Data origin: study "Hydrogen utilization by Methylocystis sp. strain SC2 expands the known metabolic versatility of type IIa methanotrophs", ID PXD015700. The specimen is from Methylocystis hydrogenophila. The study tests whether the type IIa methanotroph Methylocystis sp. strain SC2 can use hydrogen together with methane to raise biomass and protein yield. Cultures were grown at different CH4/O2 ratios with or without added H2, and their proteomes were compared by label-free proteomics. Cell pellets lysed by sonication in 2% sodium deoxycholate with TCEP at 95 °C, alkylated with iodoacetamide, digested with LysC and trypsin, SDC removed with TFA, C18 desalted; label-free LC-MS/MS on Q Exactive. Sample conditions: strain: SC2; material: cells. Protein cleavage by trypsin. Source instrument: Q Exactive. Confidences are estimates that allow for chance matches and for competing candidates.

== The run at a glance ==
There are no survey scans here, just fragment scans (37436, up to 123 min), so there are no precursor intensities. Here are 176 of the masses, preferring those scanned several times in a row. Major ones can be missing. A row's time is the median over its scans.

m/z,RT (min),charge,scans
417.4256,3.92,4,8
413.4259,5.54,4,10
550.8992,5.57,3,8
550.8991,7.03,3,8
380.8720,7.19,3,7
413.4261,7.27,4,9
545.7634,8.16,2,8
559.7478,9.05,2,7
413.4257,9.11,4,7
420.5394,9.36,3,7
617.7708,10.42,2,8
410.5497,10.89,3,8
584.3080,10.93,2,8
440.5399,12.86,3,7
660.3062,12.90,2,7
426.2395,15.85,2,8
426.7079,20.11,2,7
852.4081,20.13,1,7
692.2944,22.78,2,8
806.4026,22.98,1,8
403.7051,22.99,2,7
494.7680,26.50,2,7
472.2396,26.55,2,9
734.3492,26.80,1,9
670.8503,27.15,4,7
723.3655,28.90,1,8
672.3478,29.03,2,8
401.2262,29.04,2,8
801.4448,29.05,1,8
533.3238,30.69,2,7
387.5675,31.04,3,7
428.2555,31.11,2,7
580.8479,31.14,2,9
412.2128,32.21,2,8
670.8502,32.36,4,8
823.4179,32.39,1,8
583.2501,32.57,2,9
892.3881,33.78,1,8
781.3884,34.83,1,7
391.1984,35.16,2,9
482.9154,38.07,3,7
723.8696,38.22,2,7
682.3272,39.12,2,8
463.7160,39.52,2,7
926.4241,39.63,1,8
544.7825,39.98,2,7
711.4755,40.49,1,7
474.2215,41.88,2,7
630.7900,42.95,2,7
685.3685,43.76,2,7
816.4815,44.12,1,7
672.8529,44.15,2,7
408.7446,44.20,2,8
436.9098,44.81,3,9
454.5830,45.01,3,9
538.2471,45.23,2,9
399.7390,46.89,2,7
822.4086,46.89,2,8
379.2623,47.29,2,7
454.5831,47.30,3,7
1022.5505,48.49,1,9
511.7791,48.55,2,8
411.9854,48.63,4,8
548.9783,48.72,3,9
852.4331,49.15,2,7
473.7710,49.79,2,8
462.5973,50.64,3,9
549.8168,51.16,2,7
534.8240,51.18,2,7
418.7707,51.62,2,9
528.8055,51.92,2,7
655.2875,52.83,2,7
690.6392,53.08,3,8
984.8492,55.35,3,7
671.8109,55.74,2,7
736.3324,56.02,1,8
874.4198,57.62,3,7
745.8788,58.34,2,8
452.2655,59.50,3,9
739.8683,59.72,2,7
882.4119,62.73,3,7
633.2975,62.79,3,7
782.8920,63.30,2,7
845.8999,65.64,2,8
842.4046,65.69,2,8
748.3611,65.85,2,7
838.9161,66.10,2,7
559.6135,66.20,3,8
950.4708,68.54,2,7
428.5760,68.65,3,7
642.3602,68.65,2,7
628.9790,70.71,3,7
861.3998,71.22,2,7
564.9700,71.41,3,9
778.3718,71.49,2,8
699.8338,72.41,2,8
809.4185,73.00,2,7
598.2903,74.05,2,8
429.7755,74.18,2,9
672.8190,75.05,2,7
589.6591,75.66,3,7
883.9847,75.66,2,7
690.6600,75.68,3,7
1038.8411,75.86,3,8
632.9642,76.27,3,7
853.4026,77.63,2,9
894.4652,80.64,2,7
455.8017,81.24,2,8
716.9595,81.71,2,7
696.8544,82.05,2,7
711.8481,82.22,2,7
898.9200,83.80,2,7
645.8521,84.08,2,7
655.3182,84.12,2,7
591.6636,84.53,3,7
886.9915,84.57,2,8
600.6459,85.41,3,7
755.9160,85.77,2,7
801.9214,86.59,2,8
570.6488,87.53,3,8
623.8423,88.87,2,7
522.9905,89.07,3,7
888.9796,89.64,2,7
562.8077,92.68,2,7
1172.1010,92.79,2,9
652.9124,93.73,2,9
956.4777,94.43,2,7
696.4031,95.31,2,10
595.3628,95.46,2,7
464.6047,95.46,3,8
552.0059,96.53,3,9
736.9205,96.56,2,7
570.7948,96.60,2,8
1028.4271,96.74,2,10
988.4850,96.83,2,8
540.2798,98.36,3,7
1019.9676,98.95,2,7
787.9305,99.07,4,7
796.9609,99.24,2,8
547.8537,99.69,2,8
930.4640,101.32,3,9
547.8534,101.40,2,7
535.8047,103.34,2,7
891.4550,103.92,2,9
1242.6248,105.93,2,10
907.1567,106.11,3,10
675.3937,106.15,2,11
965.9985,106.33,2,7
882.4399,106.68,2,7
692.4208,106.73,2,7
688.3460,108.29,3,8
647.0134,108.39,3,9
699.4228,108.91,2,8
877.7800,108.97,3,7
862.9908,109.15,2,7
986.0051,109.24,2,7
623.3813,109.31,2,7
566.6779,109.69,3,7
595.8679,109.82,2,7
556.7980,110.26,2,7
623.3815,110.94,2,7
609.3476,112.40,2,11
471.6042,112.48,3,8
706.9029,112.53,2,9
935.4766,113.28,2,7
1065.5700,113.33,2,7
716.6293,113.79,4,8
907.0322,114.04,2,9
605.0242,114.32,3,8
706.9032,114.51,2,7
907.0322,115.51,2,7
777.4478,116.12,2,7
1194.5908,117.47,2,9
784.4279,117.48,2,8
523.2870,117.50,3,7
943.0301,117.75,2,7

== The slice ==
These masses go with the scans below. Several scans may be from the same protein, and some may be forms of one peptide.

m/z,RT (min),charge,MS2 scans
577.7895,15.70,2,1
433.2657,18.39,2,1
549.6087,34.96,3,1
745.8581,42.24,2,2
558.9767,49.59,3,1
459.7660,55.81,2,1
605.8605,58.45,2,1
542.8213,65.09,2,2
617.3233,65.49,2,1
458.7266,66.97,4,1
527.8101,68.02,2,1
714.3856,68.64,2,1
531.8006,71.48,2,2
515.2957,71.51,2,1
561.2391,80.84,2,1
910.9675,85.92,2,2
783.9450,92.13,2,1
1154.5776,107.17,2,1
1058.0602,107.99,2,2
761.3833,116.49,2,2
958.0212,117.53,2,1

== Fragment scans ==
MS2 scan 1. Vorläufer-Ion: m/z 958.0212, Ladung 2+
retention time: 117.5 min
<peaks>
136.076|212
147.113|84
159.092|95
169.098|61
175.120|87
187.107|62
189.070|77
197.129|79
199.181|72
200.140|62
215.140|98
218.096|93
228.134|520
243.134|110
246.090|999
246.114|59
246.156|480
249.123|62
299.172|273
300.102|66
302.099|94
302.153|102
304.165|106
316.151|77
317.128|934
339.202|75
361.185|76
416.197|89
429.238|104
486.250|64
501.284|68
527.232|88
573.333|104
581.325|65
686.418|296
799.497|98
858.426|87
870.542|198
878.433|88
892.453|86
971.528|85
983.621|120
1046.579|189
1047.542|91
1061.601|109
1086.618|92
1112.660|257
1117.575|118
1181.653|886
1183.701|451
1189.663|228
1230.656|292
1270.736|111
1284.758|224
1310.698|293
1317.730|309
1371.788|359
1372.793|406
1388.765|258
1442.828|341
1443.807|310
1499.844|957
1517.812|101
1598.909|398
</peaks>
Shortlist:
  NMAVGASTAELAILLVDAR (confidence 99%)
Protein: Sulfate adenylyltransferase subunit 1 (cysN, A0A3G8M5G0, Methylocystis rosea)
Peak labels: b2 = 246.090 | y15 = 1499.844 | b3 = 317.128 | AVG internal = 228.134 | y2 = 246.156 | y11 = 1183.701 | y13 isotope = 1372.793 | y16 = 1598.909 | y13 = 1371.788 | y14 = 1442.828 | y6 = 686.418 | AVGA internal = 299.172 | y10 = 1112.660 | y12 = 1284.758 | y8 = 870.542 | y9 = 983.621 | EL internal = 243.134 | y5 = 573.333 | MAV internal = 302.153 | EL-CO internal = 215.140 | y7 = 799.497 | a2 = 218.096 | b4 = 416.197 | b6-NH3 = 527.232 | y1 = 175.120 | y3 = 361.185 | b3-NH3 = 300.102
Likely interfering peptide: SDILVAGAGATGLAAALAFAR (2+), giving b3 = 316.151 | y13 = 1189.663 | y15 = 1317.730 | y16 = 1388.765

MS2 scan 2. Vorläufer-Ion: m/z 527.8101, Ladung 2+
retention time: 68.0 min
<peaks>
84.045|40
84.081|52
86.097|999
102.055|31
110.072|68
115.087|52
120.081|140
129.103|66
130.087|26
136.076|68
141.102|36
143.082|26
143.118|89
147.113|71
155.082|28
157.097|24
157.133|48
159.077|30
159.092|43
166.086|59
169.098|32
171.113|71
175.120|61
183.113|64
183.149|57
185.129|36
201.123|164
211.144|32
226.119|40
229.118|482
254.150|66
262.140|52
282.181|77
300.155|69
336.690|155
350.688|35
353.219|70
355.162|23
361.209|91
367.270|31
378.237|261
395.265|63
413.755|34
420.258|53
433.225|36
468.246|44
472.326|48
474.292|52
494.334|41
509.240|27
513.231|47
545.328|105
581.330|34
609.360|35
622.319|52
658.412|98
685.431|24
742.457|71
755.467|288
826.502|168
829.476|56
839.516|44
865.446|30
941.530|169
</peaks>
Shortlist:
  IDAPLAIVDK (confidence 99%)
Protein: Ribose-phosphate pyrophosphokinase (prs, A0A3G8MB77, Methylocystis rosea)
Peak labels: Imm-L/I = 86.097 | b2 = 229.118 | y7 = 755.467 | y7^2 = 378.237 | y9 = 941.530 | y8 = 826.502 | a2 = 201.123 | y5 = 545.328 | y6 = 658.412 | y3 = 361.209 | APL internal = 282.181 | y1 = 147.113 | APLA internal = 353.219 | b3 = 300.155 | y1-H2O = 129.103 | PLAI internal = 395.265 | PL-CO internal = 183.149 | Imm-K-NH3 = 84.081 | y4 = 474.292 | y2 = 262.140 | LA-CO internal = 157.133 | PLAIV internal = 494.334 | LA internal = 185.129 | AP-CO internal = 141.102 | PLAIVD internal = 609.360 | y8^2 = 413.755 | b6 = 581.330 | PL internal = 211.144 | AP internal = 169.098 | y1-NH3 = 130.087

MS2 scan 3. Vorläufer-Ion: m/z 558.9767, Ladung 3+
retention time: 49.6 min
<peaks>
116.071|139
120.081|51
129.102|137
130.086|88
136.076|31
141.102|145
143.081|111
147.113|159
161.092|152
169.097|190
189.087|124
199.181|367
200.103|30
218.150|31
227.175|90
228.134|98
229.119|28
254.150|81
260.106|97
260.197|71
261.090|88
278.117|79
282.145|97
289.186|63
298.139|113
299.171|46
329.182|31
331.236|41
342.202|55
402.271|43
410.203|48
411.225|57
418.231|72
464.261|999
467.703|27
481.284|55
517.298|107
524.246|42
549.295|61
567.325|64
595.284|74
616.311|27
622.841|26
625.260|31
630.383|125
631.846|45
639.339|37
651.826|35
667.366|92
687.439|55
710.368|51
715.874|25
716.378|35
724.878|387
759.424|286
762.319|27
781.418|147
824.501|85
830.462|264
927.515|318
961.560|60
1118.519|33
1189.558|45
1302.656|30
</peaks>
Shortlist:
  LLDAETAHHATIAALK (confidence 99%)
Protein: Dihydroorotate dehydrogenase (quinone) (pyrD, A0ABX6EK96, Methylocystis rosea)
Peak labels: y14^2 = 724.878 | a2 = 199.181 | y1 = 147.113 | y15^2 = 781.418 | y1-H2O = 129.102 | y13^2 = 667.366 | b2 = 227.175 | y1-NH3 = 130.086 | y8 = 824.501 | y2 = 260.197 | y11^2 = 567.325 | y9 = 961.560 | y9^2 = 481.284 | y7 = 687.439 | b3 = 342.202 | y12^2 = 631.846 | y4 = 402.271 | y3 = 331.236 | y14-H2O^2 isotope = 716.378 | y12-H2O^2 = 622.841 | y14-H2O^2 = 715.874
Likely interfering peptide: STPAELVEAAK (2+), giving b2 = 189.087 | y2 = 218.150 | y3 = 289.186 | y4 = 418.231 | y5 = 517.298 | y6 = 630.383 | y7 = 759.424 | y8 = 830.462 | y9 = 927.515

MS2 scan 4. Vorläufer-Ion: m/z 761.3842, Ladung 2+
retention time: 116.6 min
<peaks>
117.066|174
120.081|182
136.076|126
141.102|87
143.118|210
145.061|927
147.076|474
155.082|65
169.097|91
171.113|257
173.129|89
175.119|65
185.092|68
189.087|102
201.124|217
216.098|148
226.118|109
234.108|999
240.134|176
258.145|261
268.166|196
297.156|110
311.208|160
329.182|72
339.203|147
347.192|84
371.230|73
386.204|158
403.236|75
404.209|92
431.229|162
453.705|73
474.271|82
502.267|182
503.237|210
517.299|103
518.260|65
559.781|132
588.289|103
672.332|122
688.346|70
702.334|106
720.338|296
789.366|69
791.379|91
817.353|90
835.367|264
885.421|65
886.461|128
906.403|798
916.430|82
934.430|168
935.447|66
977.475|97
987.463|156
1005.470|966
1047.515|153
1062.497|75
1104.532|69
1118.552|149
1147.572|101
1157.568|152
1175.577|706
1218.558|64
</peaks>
Shortlist:
  APGLYSMADVLGLSGA (confidence 99%)
Protein: 4-hydroxy-tetrahydrodipicolinate reductase (dapB, A0A3G8M6I0, Methylocystis rosea)
Peak labels: y3 = 234.108 | b10 = 1005.470 | SG internal = 145.061 | b9 = 906.403 | b12 = 1175.577 | y2 = 147.076 | b7 = 720.338 | GLS internal = 258.145 | GL internal = 171.113 | LS internal = 201.124 | GL-CO internal = 143.118 | PGL internal = 268.166 | b5 = 502.267 | GLS-H2O internal = 240.134 | SG-CO internal = 117.066 | PGLY internal = 431.229 | a4 = 311.208 | y5-H2O = 386.204 | b10-H2O = 987.463 | b12-H2O = 1157.568 | b11 = 1118.552 | y3-H2O = 216.098 | b4 = 339.203 | Imm-Y = 136.076 | b3 = 226.118 | b7-H2O = 702.334 | y6 = 517.299 | a10 = 977.475 | b8 = 791.379 | b2 = 169.097 | LS-CO internal = 173.129 | a2 = 141.102 | y4 = 347.192 | a5 = 474.271 | LGLS internal = 371.230 | y4-H2O = 329.182 | PG internal = 155.082 | PGLYS internal = 518.260

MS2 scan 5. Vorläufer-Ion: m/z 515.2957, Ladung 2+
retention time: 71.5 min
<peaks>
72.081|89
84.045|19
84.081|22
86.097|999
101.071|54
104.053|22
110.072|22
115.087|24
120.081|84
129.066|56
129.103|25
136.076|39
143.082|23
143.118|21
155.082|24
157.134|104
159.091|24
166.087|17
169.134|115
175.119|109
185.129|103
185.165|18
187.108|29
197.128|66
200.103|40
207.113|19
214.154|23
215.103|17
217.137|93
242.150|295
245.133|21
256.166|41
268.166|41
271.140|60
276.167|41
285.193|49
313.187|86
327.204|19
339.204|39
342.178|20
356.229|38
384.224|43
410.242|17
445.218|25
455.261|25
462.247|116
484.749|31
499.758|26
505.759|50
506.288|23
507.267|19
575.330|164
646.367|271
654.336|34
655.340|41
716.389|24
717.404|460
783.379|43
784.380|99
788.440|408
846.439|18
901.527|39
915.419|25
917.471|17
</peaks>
Shortlist:
  GALAAALWTR (confidence 99%)
Protein: 4-hydroxy-tetrahydrodipicolinate reductase (dapB, A0A3G8M6I0, Methylocystis rosea)
Peak labels: Imm-L/I = 86.097 | y6 = 717.404 | y7 = 788.440 | b3 = 242.150 | y5 = 646.367 | y4 = 575.330 | y3 = 462.247 | y1 = 175.119 | AL-CO internal = 157.134 | AL internal = 185.129 | b4 = 313.187 | b2 = 129.066 | a2 = 101.071 | a4 = 285.193 | b5 = 384.224 | ALA internal = 256.166 | y2 = 276.167 | y8 = 901.527 | a5 = 356.229 | b6 = 455.261 | y3-NH3 = 445.218 | Imm-W = 159.091 | AA-CO internal = 115.087 | a3 = 214.154 | AA internal = 143.082 | precursor-H2O^2 = 506.288 | ALAA internal = 327.204

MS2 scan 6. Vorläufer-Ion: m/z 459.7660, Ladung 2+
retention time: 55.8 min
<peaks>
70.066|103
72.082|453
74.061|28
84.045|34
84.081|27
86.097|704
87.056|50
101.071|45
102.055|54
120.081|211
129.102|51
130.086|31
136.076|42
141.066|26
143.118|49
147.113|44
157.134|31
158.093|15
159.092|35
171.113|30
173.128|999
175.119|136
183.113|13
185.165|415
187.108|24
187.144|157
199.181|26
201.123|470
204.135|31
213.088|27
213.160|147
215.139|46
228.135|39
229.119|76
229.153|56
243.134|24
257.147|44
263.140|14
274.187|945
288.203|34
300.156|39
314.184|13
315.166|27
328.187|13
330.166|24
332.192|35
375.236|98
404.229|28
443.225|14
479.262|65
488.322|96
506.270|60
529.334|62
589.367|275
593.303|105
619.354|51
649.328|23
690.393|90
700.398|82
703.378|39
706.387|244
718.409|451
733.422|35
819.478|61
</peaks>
Shortlist:
  SLETLSLR (confidence 99%)
Protein: Cystathionine gamma-synthase family protein (F7D13_05360, A0ABX6EH84, Methylocystis rosea)
Peak labels: a2 = 173.128 | Imm-L/I = 86.097 | b2 = 201.123 | y6 = 718.409 | y5 = 589.367 | TL-CO internal = 187.144 | y1 = 175.119 | y3 = 375.236 | y4 = 488.322 | y6-H2O = 700.398 | Imm-E = 102.055 | TL internal = 215.139 | y2 = 288.203 | Imm-E-H2O = 84.045 | Imm-T = 74.061 | b3 = 330.166 | LE internal = 243.134 | y1-NH3 = 158.093 | b2-H2O = 183.113

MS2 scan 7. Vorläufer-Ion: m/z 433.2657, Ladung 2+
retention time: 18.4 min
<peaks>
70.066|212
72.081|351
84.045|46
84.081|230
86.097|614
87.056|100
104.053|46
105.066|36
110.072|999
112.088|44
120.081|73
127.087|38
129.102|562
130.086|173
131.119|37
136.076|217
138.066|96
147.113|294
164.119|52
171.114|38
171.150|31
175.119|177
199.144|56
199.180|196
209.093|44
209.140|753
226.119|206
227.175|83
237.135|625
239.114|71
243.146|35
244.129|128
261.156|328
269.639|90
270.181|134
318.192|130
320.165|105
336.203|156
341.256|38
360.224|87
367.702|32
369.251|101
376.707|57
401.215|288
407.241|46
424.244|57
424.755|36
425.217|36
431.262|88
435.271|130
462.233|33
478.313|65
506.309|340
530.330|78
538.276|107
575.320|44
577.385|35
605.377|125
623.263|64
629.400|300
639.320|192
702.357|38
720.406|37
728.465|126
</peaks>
Shortlist:
  HVVVAVNK (confidence 99%)
Protein: Sulfate adenylyltransferase subunit 1 (cysN, A0A3G8M5G0, Methylocystis rosea)
Peak labels: Imm-H = 110.072 | a2 = 209.140 | b2 = 237.135 | y1-H2O = 129.102 | Imm-V = 72.081 | b5 = 506.309 | y2 = 261.156 | y6 = 629.400 | y1 = 147.113 | Imm-K-NH3 = 84.081 | y1-NH3 = 130.086 | b3 = 336.203 | VVA internal = 270.181 | b3-H2O = 318.192 | b4 = 435.271 | y2-NH3 = 244.129 | y7 = 728.465 | b6 = 605.377 | VVVA internal = 369.251 | Imm-N = 87.056 | y4 = 431.262 | y3 = 360.224 | y5 = 530.330 | a5 = 478.313 | VV internal = 199.144 | VA internal = 171.114 | precursor-NH3^2 = 424.755 | a6 = 577.385 | y2-H2O = 243.146 | VV-CO internal = 171.150

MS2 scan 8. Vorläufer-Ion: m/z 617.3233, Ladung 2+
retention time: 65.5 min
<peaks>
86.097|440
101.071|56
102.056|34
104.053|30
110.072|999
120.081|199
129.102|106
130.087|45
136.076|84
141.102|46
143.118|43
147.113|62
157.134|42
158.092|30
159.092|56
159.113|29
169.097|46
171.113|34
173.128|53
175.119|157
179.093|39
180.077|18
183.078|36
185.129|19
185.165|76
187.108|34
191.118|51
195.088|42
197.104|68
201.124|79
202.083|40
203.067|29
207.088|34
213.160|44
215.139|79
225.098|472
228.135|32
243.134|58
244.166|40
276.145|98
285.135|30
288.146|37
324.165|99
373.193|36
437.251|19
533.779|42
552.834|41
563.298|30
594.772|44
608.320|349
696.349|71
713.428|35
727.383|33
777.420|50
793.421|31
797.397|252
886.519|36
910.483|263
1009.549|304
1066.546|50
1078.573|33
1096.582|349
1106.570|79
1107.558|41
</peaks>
Shortlist:
  HSVITSMFGVR (confidence 99%)
Protein: Sulfate adenylyltransferase subunit 1 (cysN, A0A3G8M5G0, Methylocystis rosea)
Peak labels: Imm-H = 110.072 | b2 = 225.098 | Imm-L/I = 86.097 | precursor-H2O^2 = 608.320 | y10 = 1096.582 | y9 = 1009.549 | y8 = 910.483 | y7 = 797.397 | Imm-F = 120.081 | y1 = 175.119 | b3 = 324.165 | IT internal = 215.139 | VI-CO internal = 185.165 | y6 = 696.349 | a2 = 197.104 | SV-H2O internal = 169.097 | VI internal = 213.160 | b2-H2O = 207.088 | SV internal = 187.108 | y10-H2O = 1078.573 | y1-NH3 = 158.092 | Imm-M = 104.053 | SV-CO internal = 159.113 | b4 = 437.251

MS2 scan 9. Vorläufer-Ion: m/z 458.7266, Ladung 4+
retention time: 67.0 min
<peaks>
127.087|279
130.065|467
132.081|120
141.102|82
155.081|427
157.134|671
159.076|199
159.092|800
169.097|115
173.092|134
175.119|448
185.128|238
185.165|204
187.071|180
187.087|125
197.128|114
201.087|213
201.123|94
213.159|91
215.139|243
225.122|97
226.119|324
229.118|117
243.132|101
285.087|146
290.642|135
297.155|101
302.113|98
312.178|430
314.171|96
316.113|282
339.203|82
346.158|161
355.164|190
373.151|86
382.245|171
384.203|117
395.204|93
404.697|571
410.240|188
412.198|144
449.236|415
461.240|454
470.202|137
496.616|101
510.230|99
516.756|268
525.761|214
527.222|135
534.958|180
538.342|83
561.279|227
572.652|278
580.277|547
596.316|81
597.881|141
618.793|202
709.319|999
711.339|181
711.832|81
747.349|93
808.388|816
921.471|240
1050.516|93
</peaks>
Shortlist:
  ALGPAWDAEIVEMHHR (confidence 99%)
Protein: 4-hydroxy-tetrahydrodipicolinate reductase (dapB, A0A3G8M6I0, Methylocystis rosea)
Peak labels: y5 = 709.319 | y6 = 808.388 | Imm-W = 159.092 | a2 = 157.134 | y6^2 = 404.697 | y4 = 580.277 | y7^2 = 461.240 | y1 = 175.119 | y2 = 312.178 | GP internal = 155.081 | y3 = 449.236 | GPA internal = 226.119 | DAE internal = 316.113 | GP-CO internal = 127.087 | y8-H2O^2 = 516.756 | EI-CO internal = 215.139 | y7 = 921.471 | b2 = 185.128 | y9^2 = 561.279 | y8^2 = 525.761 | AE internal = 201.087 | IV-CO internal = 185.165 | y10^2 = 618.793 | DA-CO internal = 159.076 | y5^2 = 355.164 | b5 = 410.240 | b7 = 711.339 | DA internal = 187.071 | a5 = 382.245 | y5-H2O^2 = 346.158 | GPAW internal = 412.198 | PAWD internal = 470.202 | y4^2 = 290.642 | AE-CO internal = 173.092 | VE internal = 229.118 | PA internal = 169.097 | EI internal = 243.132 | WD internal = 302.113 | y3^2 = 225.122 | AEI internal = 314.171 | VE-CO internal = 201.123 | y12^2 = 747.349 | y8 = 1050.516 | IV internal = 213.159 | AWD internal = 373.151 | PA-CO internal = 141.102 | b4 = 339.203 | y11^2 = 711.832 | b6 = 596.316

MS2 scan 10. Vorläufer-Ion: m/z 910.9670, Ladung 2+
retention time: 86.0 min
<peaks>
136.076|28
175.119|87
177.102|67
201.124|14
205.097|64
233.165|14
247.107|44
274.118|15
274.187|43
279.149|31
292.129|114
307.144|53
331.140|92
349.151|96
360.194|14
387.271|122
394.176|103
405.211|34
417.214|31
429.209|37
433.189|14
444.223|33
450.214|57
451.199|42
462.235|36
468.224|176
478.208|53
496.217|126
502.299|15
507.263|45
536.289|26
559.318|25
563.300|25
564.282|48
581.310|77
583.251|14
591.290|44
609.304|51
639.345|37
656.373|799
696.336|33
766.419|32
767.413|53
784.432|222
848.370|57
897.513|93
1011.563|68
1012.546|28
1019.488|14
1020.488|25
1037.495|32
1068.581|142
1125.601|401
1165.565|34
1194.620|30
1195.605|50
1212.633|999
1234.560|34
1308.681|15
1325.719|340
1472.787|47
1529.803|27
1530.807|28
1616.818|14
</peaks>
Shortlist:
  GFSGFISGGNIQPGDIVR (confidence 99%)
Protein: Sulfate adenylyltransferase subunit 1 (cysN, A0A3G8M5G0, Methylocystis rosea)
Peak labels: y12 = 1212.633 | y6 = 656.373 | y11 = 1125.601 | y13 = 1325.719 | y7 = 784.432 | a5 = 468.224 | y10 = 1068.581 | b5 = 496.217 | y3 = 387.271 | b3 = 292.129 | b4 = 349.151 | y8 = 897.513 | b4-H2O = 331.140 | y1 = 175.119 | a6 = 581.310 | y9 = 1011.563 | a2 = 177.102 | b2 = 205.097 | b5-H2O = 478.208 | b6 = 609.304 | y12-NH3 = 1195.605 | y14 = 1472.787 | b6-H2O = 591.290 | y2 = 274.187 | y6-NH3 = 639.345 | SGFI internal = 405.211 | b12 = 1165.565 | b7 = 696.336 | y7-H2O = 766.419 | y12-H2O = 1194.620 | y15 isotope = 1530.807 | y15 = 1529.803 | y11^2 = 563.300 | y5 = 559.318 | b11-NH3 = 1020.488 | y4 = 502.299 | y13-NH3 = 1308.681 | b3-H2O = 274.118 | IS internal = 201.124 | b11-H2O = 1019.488

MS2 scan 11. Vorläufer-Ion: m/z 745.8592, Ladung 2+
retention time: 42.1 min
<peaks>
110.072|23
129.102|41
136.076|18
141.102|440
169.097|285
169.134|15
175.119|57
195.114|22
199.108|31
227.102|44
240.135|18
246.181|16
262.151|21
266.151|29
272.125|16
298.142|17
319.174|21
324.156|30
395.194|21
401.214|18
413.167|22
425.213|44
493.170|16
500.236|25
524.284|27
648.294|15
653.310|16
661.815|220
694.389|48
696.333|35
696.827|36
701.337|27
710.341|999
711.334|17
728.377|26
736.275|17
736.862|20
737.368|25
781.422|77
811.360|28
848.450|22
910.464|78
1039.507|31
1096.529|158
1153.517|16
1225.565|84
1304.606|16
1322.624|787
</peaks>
Shortlist:
  APPEGEESGLVYSR (confidence 99%)
Protein: Cystathionine gamma-synthase family protein (F7D13_05360, A0ABX6EH84, Methylocystis rosea)
Peak labels: y13^2 = 710.341 | y12 = 1322.624 | a2 = 141.102 | b2 = 169.097 | y12^2 = 661.815 | y10 = 1096.529 | y11 = 1225.565 | y8 = 910.464 | y7 = 781.422 | y1 = 175.119 | y6 = 694.389 | y3 = 425.213 | PE internal = 227.102 | y9 = 1039.507 | PE-CO internal = 199.108 | PPE internal = 324.156 | b3 = 266.151 | y4 = 524.284 | y13-H2O^2 = 701.337 | precursor-H2O^2 isotope = 737.368 | PP internal = 195.114 | PEGE internal = 413.167 | y2 = 262.151 | b4 = 395.194 | precursor-H2O^2 = 736.862 | Imm-Y = 136.076 | y12-H2O = 1304.606

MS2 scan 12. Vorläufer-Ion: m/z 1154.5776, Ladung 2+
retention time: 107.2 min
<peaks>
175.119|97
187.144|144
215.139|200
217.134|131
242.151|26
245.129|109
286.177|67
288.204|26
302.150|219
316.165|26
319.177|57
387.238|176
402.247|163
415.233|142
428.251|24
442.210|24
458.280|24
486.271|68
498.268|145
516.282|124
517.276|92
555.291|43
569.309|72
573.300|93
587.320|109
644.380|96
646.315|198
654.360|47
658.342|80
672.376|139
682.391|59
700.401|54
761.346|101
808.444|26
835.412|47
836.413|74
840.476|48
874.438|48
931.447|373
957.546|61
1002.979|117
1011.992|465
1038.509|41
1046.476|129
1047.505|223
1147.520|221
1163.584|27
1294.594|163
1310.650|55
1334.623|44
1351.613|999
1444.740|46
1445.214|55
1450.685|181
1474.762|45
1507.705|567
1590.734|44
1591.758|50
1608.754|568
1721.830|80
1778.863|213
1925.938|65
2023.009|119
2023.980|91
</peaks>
Shortlist:
  TLAPFGLTGVGFTN(deam)GLDEDNIR (confidence 99%)
Protein: Cystathionine gamma-synthase family protein (F7D13_05360, A0ABX6EH84, Methylocystis rosea)
Peak labels: y12 = 1351.613 | y15 = 1608.754 | y14 = 1507.705 | y19^2 = 1011.992 | y8 = 931.447 | y20^2 = 1047.505 | y10 = 1147.520 | PFG internal = 302.150 | y17 = 1778.863 | b2 = 215.139 | y5 = 646.315 | y13 = 1450.685 | y3 = 402.247 | y11 = 1294.594 | a2 = 187.144 | PFGL internal = 415.233 | PF-CO internal = 217.134 | y9 = 1046.476 | PFGLT internal = 516.282 | y19 = 2023.009 | y19-H2O^2 = 1002.979 | b6 = 587.320 | PF internal = 245.129 | y6 = 761.346 | y1 = 175.119 | y4 = 517.276 | y16 = 1721.830 | b6-H2O = 569.309 | b3 = 286.177 | y18 = 1925.938 | b10 = 957.546 | b7-H2O = 682.391 | b7 = 700.401 | b9-H2O = 840.476 | y7 = 874.438 | y15-H2O = 1590.734 | y20-H2O^2 = 1038.509 | APF internal = 316.165 | y2 = 288.204

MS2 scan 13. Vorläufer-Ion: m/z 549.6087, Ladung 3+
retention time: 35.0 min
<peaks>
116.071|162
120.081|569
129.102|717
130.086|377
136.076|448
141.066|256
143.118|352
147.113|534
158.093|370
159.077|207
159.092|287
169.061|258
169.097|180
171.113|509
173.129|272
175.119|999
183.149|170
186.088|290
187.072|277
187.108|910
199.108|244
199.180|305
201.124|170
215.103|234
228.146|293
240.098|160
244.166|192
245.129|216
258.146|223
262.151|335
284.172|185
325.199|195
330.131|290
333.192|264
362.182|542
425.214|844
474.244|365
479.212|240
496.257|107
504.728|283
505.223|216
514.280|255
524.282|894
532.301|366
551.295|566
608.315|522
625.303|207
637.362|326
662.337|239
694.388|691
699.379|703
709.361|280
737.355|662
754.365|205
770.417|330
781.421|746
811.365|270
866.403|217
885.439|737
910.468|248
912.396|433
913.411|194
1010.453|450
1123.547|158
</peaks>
Relative to scan 11, this peptide measures about 156.10 Da heavier. Recurring here: scan 11's y1, y2, y3, y4, y6, y7 and y8. Shifted by that mass: that scan's b2 to 325.199 (b3 here), b4 to 551.295 (b5 here).
Shortlist:
  RAPPEGEESGLVYSR (confidence 99%)
Protein: Cystathionine gamma-synthase family protein (F7D13_05360, A0ABX6EH84, Methylocystis rosea)
Peak labels: y1 = 175.119 | y4 = 524.282 | y3 = 425.214 | y7 = 781.421 | y6 = 694.388 | b7 = 737.355 | b5 = 551.295 | b6 = 608.315 | b10 = 1010.453 | Imm-Y = 136.076 | y1-NH3 = 158.093 | y2 = 262.151 | y5 = 637.362 | b2 = 228.146 | a7 = 709.361 | y8 = 910.468 | SGL internal = 258.146 | b8 = 866.403 | y2-NH3 = 245.129 | b3 = 325.199 | b11 = 1123.547

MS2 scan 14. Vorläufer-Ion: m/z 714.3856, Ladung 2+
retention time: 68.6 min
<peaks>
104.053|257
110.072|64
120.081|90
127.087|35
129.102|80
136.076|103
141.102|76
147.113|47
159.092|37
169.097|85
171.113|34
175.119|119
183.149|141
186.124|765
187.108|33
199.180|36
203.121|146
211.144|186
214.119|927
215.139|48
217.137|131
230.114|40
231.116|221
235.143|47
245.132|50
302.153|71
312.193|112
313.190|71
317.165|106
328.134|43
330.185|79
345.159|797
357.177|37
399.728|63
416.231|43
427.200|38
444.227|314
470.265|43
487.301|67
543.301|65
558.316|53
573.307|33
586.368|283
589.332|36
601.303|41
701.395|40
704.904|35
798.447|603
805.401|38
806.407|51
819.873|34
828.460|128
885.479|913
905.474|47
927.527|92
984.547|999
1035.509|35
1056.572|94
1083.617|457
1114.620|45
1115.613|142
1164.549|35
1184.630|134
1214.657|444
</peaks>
Shortlist:
  NVMVVSPDVGGVVR (confidence 99%)
Protein: Ribose-phosphate pyrophosphokinase (prs, A0A3G8MB77, Methylocystis rosea)
Peak labels: y10 = 984.547 | b2 = 214.119 | y9 = 885.479 | b3 = 345.159 | a2 = 186.124 | y8 = 798.447 | y11 = 1083.617 | y12 = 1214.657 | b4 = 444.227 | y6 = 586.368 | Imm-M = 104.053 | VM internal = 231.116 | VM-CO internal = 203.121 | y1 = 175.119 | a3 = 317.165 | VS-H2O internal = 169.097 | VMV internal = 330.185 | VGGV internal = 313.190 | y5 = 487.301 | b5 = 543.301 | y8^2 = 399.728 | a4 = 416.231 | b3-NH3 = 328.134 | y7 = 701.395 | b4-NH3 = 427.200 | VS internal = 187.108

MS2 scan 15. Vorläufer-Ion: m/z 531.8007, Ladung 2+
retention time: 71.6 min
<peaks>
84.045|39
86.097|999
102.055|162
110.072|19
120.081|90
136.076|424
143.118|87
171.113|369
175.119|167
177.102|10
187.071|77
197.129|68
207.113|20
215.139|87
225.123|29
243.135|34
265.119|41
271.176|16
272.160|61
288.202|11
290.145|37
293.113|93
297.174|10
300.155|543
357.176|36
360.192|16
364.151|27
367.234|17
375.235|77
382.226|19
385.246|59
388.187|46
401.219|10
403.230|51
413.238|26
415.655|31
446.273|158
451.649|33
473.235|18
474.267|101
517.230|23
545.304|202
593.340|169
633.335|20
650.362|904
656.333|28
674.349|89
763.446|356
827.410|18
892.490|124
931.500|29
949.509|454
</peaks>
Shortlist:
  IGEIGFASLR (confidence 99%)
Protein: 4-hydroxy-tetrahydrodipicolinate reductase (dapB, A0A3G8M6I0, Methylocystis rosea)
Peak labels: Imm-L/I = 86.097 | y6 = 650.362 | b3 = 300.155 | y9 = 949.509 | b2 = 171.113 | y7 = 763.446 | y5 = 593.340 | y1 = 175.119 | Imm-E = 102.055 | y4 = 446.273 | y8 = 892.490 | Imm-F = 120.081 | EI-CO internal = 215.139 | a2 = 143.118 | y3 = 375.235 | GE internal = 187.071 | a3 = 272.160 | a4 = 385.246 | Imm-E-H2O = 84.045 | GEIG internal = 357.176 | EI internal = 243.135 | EI-H2O internal = 225.123 | y9-H2O = 931.500 | b4 = 413.238 | y6-NH3 = 633.335 | y7^2 = 382.226 | y2-NH3 = 271.176 | y2 = 288.202 | y5^2 = 297.174

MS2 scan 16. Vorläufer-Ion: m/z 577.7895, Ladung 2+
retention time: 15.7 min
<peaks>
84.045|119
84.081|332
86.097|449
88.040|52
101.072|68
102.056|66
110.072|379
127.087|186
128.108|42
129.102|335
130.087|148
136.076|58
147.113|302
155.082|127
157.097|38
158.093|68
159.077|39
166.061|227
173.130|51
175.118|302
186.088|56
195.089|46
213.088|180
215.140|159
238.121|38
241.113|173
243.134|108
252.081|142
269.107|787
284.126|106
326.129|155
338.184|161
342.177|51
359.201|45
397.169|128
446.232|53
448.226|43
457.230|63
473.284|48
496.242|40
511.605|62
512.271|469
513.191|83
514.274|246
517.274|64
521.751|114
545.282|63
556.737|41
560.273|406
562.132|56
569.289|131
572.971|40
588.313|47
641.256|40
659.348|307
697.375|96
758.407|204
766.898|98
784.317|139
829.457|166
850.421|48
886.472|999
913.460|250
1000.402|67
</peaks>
Shortlist:
  MHGAVAAASPSR (confidence 99%)
Protein: Sulfate adenylyltransferase subunit 1 (cysN, A0A3G8M5G0, Methylocystis rosea)
Peak labels: y10 = 886.472 | b2 = 269.107 | y11^2 = 512.271 | Imm-H = 110.072 | y7 = 659.348 | y1 = 175.118 | y8 = 758.407 | a2 = 241.113 | y9 = 829.457 | b3 = 326.129 | b4 = 397.169 | y1-NH3 = 158.093 | y5 = 517.274 | y4 = 446.232 | y3-NH3 = 342.177 | y6 = 588.313 | HG internal = 195.089 | y3 = 359.201 | b5 = 496.242 | AS internal = 159.077

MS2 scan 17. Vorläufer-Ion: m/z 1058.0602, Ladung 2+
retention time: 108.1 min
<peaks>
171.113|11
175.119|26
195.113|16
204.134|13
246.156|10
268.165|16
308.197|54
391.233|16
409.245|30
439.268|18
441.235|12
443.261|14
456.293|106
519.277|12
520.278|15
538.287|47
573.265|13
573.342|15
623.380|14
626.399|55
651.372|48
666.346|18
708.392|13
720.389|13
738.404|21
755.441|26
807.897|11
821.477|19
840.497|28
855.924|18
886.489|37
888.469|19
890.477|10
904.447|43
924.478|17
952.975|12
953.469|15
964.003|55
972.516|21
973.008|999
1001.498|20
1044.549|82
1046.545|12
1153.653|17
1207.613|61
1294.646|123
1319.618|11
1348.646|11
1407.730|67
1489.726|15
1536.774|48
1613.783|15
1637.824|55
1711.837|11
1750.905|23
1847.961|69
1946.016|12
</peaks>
Shortlist:
  VAPPLTELSYASMEGLPLAR (confidence 99%)
Protein: a variant or close relative of Sulfate adenylyltransferase subunit 1 (cysN, A0A3G8M5G0, Methylocystis rosea)
Peak labels: y18^2 = 973.008 | y12 = 1294.646 | y4 = 456.293 | y10 = 1044.549 | y17 = 1847.961 | y13 = 1407.730 | y11 = 1207.613 | y15 = 1637.824 | y6 = 626.399 | y18-H2O^2 = 964.003 | PPL internal = 308.197 | y14 = 1536.774 | PPLTEL internal = 651.372 | PPLTE internal = 538.287 | y8 = 886.489 | PPLT internal = 409.245 | y1 = 175.119 | y7 = 755.441 | y16 = 1750.905 | b8 = 821.477 | y4-NH3 = 439.268 | y17^2 = 924.478 | PP internal = 195.113 | b3 = 268.165 | b14 = 1489.726 | b7 = 708.392 | PLTE internal = 441.235 | b2 = 171.113 | y2 = 246.156

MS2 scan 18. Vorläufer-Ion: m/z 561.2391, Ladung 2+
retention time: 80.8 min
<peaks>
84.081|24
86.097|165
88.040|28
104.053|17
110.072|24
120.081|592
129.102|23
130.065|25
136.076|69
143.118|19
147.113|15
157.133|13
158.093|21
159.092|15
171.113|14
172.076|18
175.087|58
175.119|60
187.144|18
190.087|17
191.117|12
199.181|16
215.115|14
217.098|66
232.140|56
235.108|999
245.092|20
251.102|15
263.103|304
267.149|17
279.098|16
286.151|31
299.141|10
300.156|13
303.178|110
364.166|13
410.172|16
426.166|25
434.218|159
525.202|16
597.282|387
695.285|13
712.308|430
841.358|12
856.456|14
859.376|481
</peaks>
Shortlist:
  DFFDYMAGR (confidence 99%)
Protein: Cystathionine gamma-synthase family protein (F7D13_05360, A0ABX6EH84, Methylocystis rosea)
Peak labels: a2 = 235.108 | Imm-F = 120.081 | y7 = 859.376 | y6 = 712.308 | y5 = 597.282 | b2 = 263.103 | y4 = 434.218 | y3 = 303.178 | Imm-Y = 136.076 | y1 = 175.119 | y2 = 232.140 | y3-NH3 = 286.151 | a1 = 88.040 | FDY internal = 426.166 | y1-NH3 = 158.093 | b2-H2O = 245.092 | Imm-M = 104.053 | DY internal = 279.098 | b3 = 410.172 | b4 = 525.202 | DY-CO internal = 251.102 | y2-NH3 = 215.115 | y6-NH3 = 695.285 | y5^2 = 299.141

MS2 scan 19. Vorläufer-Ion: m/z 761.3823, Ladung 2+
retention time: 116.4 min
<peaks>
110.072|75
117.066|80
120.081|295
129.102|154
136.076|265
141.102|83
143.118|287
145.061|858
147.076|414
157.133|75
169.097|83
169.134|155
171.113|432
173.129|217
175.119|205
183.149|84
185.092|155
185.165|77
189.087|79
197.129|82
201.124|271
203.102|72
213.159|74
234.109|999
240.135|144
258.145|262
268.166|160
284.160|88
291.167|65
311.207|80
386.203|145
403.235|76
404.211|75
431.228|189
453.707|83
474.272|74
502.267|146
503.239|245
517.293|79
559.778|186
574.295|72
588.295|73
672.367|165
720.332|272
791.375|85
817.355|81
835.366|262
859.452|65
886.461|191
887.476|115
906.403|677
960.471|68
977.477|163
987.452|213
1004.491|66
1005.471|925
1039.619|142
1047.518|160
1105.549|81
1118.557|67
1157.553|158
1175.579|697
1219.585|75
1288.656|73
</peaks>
The same precursor as scan 4 and at about the same time. Shared peaks include that scan's b8, b9, b10, b11, b12, y2, y3 and y6.
Shortlist:
  APGLYSMADVLGLSGA (confidence 99%)
Protein: 4-hydroxy-tetrahydrodipicolinate reductase (dapB, A0A3G8M6I0, Methylocystis rosea)
Peak labels: y3 = 234.109 | b10 = 1005.471 | SG internal = 145.061 | b12 = 1175.579 | b9 = 906.403 | GL internal = 171.113 | y2 = 147.076 | GL-CO internal = 143.118 | b7 = 720.332 | LS internal = 201.124 | Imm-Y = 136.076 | GLS internal = 258.145 | LS-CO internal = 173.129 | b10-H2O = 987.452 | PGLY internal = 431.228 | a10 = 977.477 | PGL internal = 268.166 | b5 = 502.267 | y5-H2O = 386.203 | GLS-H2O internal = 240.135 | b8 = 791.375 | a2 = 141.102 | b2 = 169.097 | SG-CO internal = 117.066 | y6 = 517.293 | VL-CO internal = 185.165 | y5 = 404.211 | a5 = 474.272 | VL internal = 213.159 | b13 = 1288.656 | b11 = 1118.557

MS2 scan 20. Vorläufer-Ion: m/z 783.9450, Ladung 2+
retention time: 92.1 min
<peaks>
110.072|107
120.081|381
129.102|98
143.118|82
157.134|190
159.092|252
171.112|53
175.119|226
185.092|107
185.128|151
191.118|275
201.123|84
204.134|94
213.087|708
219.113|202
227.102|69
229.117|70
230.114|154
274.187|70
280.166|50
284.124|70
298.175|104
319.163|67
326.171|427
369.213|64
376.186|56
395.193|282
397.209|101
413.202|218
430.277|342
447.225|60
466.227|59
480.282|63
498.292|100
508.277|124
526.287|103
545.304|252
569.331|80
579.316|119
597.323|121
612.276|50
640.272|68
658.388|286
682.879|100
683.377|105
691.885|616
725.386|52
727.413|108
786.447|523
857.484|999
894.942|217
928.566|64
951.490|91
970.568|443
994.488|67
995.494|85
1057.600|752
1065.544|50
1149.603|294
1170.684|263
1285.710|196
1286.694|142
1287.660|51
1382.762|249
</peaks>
Shortlist:
  IAPDLSLAQLDGVVR (confidence 99%)
Protein: Dihydroorotate dehydrogenase (quinone) (pyrD, A0ABX6EK96, Methylocystis rosea)
Peak labels: y8 = 857.484 | y10 = 1057.600 | PD internal = 213.087 | y13^2 = 691.885 | y7 = 786.447 | y9 = 970.568 | PDL internal = 326.171 | y4 = 430.277 | y6 = 658.388 | y11 = 1170.684 | y5 = 545.304 | y13 = 1382.762 | y1 = 175.119 | PDLS internal = 413.202 | y12 = 1285.710 | a2 = 157.134 | b2 = 185.128 | b6 = 597.323 | b6-H2O = 579.316 | PD-CO internal = 185.092 | y13-NH3^2 = 683.377 | PDLSL internal = 526.287 | b4 = 397.209 | y13-H2O^2 = 682.879 | LS internal = 201.123 | a6 = 569.331 | y2 = 274.187 | DL internal = 229.117 | APD internal = 284.124 | a4 = 369.213

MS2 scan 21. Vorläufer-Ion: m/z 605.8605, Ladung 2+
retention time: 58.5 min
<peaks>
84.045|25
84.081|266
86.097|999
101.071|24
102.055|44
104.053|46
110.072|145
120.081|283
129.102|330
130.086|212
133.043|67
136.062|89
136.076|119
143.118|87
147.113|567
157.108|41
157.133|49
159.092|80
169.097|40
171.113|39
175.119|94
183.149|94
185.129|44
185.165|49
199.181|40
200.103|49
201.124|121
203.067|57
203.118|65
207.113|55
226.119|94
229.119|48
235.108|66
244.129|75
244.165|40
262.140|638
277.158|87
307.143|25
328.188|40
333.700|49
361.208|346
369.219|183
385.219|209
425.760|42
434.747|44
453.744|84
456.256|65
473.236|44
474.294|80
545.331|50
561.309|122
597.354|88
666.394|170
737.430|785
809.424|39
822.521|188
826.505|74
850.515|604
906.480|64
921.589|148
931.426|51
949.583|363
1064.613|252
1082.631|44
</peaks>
Compared with scan 2, this peptide measures about 156.10 Da heavier. The peaks in common include that scan's y1, y2, y3, y4, y5 and y8. Moved by the same mass: that scan's b2 to 385.219 (b3 here), b3 to 456.256 (b4 here), b6 to 737.430 (b7 here).
Shortlist:
  RIDAPLAIVDK (confidence 99%)
Protein: Ribose-phosphate pyrophosphokinase (prs, A0A3G8MB77, Methylocystis rosea)
Peak labels: Imm-L/I = 86.097 | b7 = 737.430 | y2 = 262.140 | b8 = 850.515 | y1 = 147.113 | b9 = 949.583 | y3 = 361.208 | y1-H2O = 129.102 | Imm-K-NH3 = 84.081 | b10 = 1064.613 | y1-NH3 = 130.086 | b3 = 385.219 | a8 = 822.521 | b7^2 = 369.219 | b6 = 666.394 | a9 = 921.589 | ID-CO internal = 201.124 | precursor-NH3^2 = 597.354 | b5^2 = 277.158 | y4 = 474.294 | y2-H2O = 244.129 | y8 = 826.505 | b4 = 456.256 | y5 = 545.331 | b6^2 = 333.700 | LA-CO internal = 157.133 | ID internal = 229.119 | LA internal = 185.129 | b8^2 = 425.760 | IVD internal = 328.188 | AP internal = 169.097

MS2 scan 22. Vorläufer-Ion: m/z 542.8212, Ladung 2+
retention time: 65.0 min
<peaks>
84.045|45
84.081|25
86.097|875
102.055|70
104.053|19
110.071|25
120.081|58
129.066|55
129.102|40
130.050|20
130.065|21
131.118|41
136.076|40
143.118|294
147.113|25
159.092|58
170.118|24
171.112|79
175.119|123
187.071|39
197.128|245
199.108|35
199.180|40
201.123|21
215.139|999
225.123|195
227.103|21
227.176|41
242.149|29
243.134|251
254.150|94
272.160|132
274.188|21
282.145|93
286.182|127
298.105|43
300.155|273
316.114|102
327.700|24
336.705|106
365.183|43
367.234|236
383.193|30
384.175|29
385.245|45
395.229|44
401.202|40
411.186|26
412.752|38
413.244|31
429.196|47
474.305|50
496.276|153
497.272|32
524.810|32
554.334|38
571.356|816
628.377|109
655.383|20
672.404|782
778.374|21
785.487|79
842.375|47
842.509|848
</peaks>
Shortlist:
  EIGITPSLVR (confidence 99%)
Protein: Cystathionine gamma-synthase family protein (F7D13_05360, A0ABX6EH84, Methylocystis rosea)
Peak labels: a2 = 215.139 | Imm-L/I = 86.097 | y8 = 842.509 | y5 = 571.356 | y6 = 672.404 | IG-CO internal = 143.118 | b3 = 300.155 | b2 = 243.134 | b2-H2O = 225.123 | b5-H2O = 496.276 | a3 = 272.160 | y5^2 = 286.182 | y1 = 175.119 | y6^2 = 336.705 | b3-H2O = 282.145 | y7 = 785.487 | IG internal = 171.112 | a1 = 102.055 | y4 = 474.305 | Imm-E-H2O = 84.045 | a4 = 385.245 | b4-H2O = 395.229 | y5-NH3 = 554.334 | y8-H2O^2 = 412.752 | TP internal = 199.108 | b4 = 413.244 | y6-H2O^2 = 327.700 | SL internal = 201.123 | y2 = 274.188 | y6-NH3 = 655.383

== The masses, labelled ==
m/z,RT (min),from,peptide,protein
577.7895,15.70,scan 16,MHGAVAAASPSR,cysN
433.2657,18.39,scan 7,HVVVAVNK,cysN
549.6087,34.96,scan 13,RAPPEGEESGLVYSR,Cystathionine gamma-synthase family protein (A0ABX6EH84)
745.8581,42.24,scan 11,APPEGEESGLVYSR,Cystathionine gamma-synthase family protein (A0ABX6EH84)
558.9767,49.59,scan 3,LLDAETAHHATIAALK,pyrD
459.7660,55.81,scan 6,SLETLSLR,Cystathionine gamma-synthase family protein (A0ABX6EH84)
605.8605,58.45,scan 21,RIDAPLAIVDK,prs
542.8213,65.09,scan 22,EIGITPSLVR,Cystathionine gamma-synthase family protein (A0ABX6EH84)
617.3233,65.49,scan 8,HSVITSMFGVR,cysN
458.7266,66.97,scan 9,ALGPAWDAEIVEMHHR,dapB
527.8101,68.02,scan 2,IDAPLAIVDK,prs
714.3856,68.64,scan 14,NVMVVSPDVGGVVR,prs
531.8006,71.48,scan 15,IGEIGFASLR,dapB
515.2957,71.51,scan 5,GALAAALWTR,dapB
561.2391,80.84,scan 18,DFFDYMAGR,Cystathionine gamma-synthase family protein (A0ABX6EH84)
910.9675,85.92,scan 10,GFSGFISGGNIQPGDIVR,cysN
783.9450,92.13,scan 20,IAPDLSLAQLDGVVR,pyrD
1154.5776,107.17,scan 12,TLAPFGLTGVGFTN(deam)GLDEDNIR,Cystathionine gamma-synthase family protein (A0ABX6EH84)
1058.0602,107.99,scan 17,VAPPLTELSYASMEGLPLAR,a variant or close relative of cysN
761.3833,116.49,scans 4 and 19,APGLYSMADVLGLSGA,dapB
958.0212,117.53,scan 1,NMAVGASTAELAILLVDAR,cysN

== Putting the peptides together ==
- Scans 1, 7, 8, 10, 16 and 17: 6 peptides of Sulfate adenylyltransferase subunit 1 (cysN, A0A3G8M5G0, Methylocystis rosea) or of its close relatives.
- Scans 2, 14 and 21: 3 peptides of Ribose-phosphate pyrophosphokinase (prs, A0A3G8MB77, Methylocystis rosea). These scans cover residues 160-173 and 180-190 of its 310 residues.
- Scans 3 and 20: 2 peptides of Dihydroorotate dehydrogenase (quinone) (pyrD, A0ABX6EK96, Methylocystis rosea). These scans cover residues 14-29 and 210-224 of its 354 residues.
- Scans 4, 5, 9, 15 and 19: 4 peptides of 4-hydroxy-tetrahydrodipicolinate reductase (dapB, A0A3G8M6I0, Methylocystis rosea). These scans cover residues 141-156, 198-207, 241-250 and 253-268 of its 268 residues.
- Scans 6, 11, 12, 13, 18 and 22: 6 peptides of Cystathionine gamma-synthase family protein (F7D13_05360, A0ABX6EH84, Methylocystis rosea). These scans cover residues 56-79, 142-163, 286-293 and 396-405 of its 425 residues.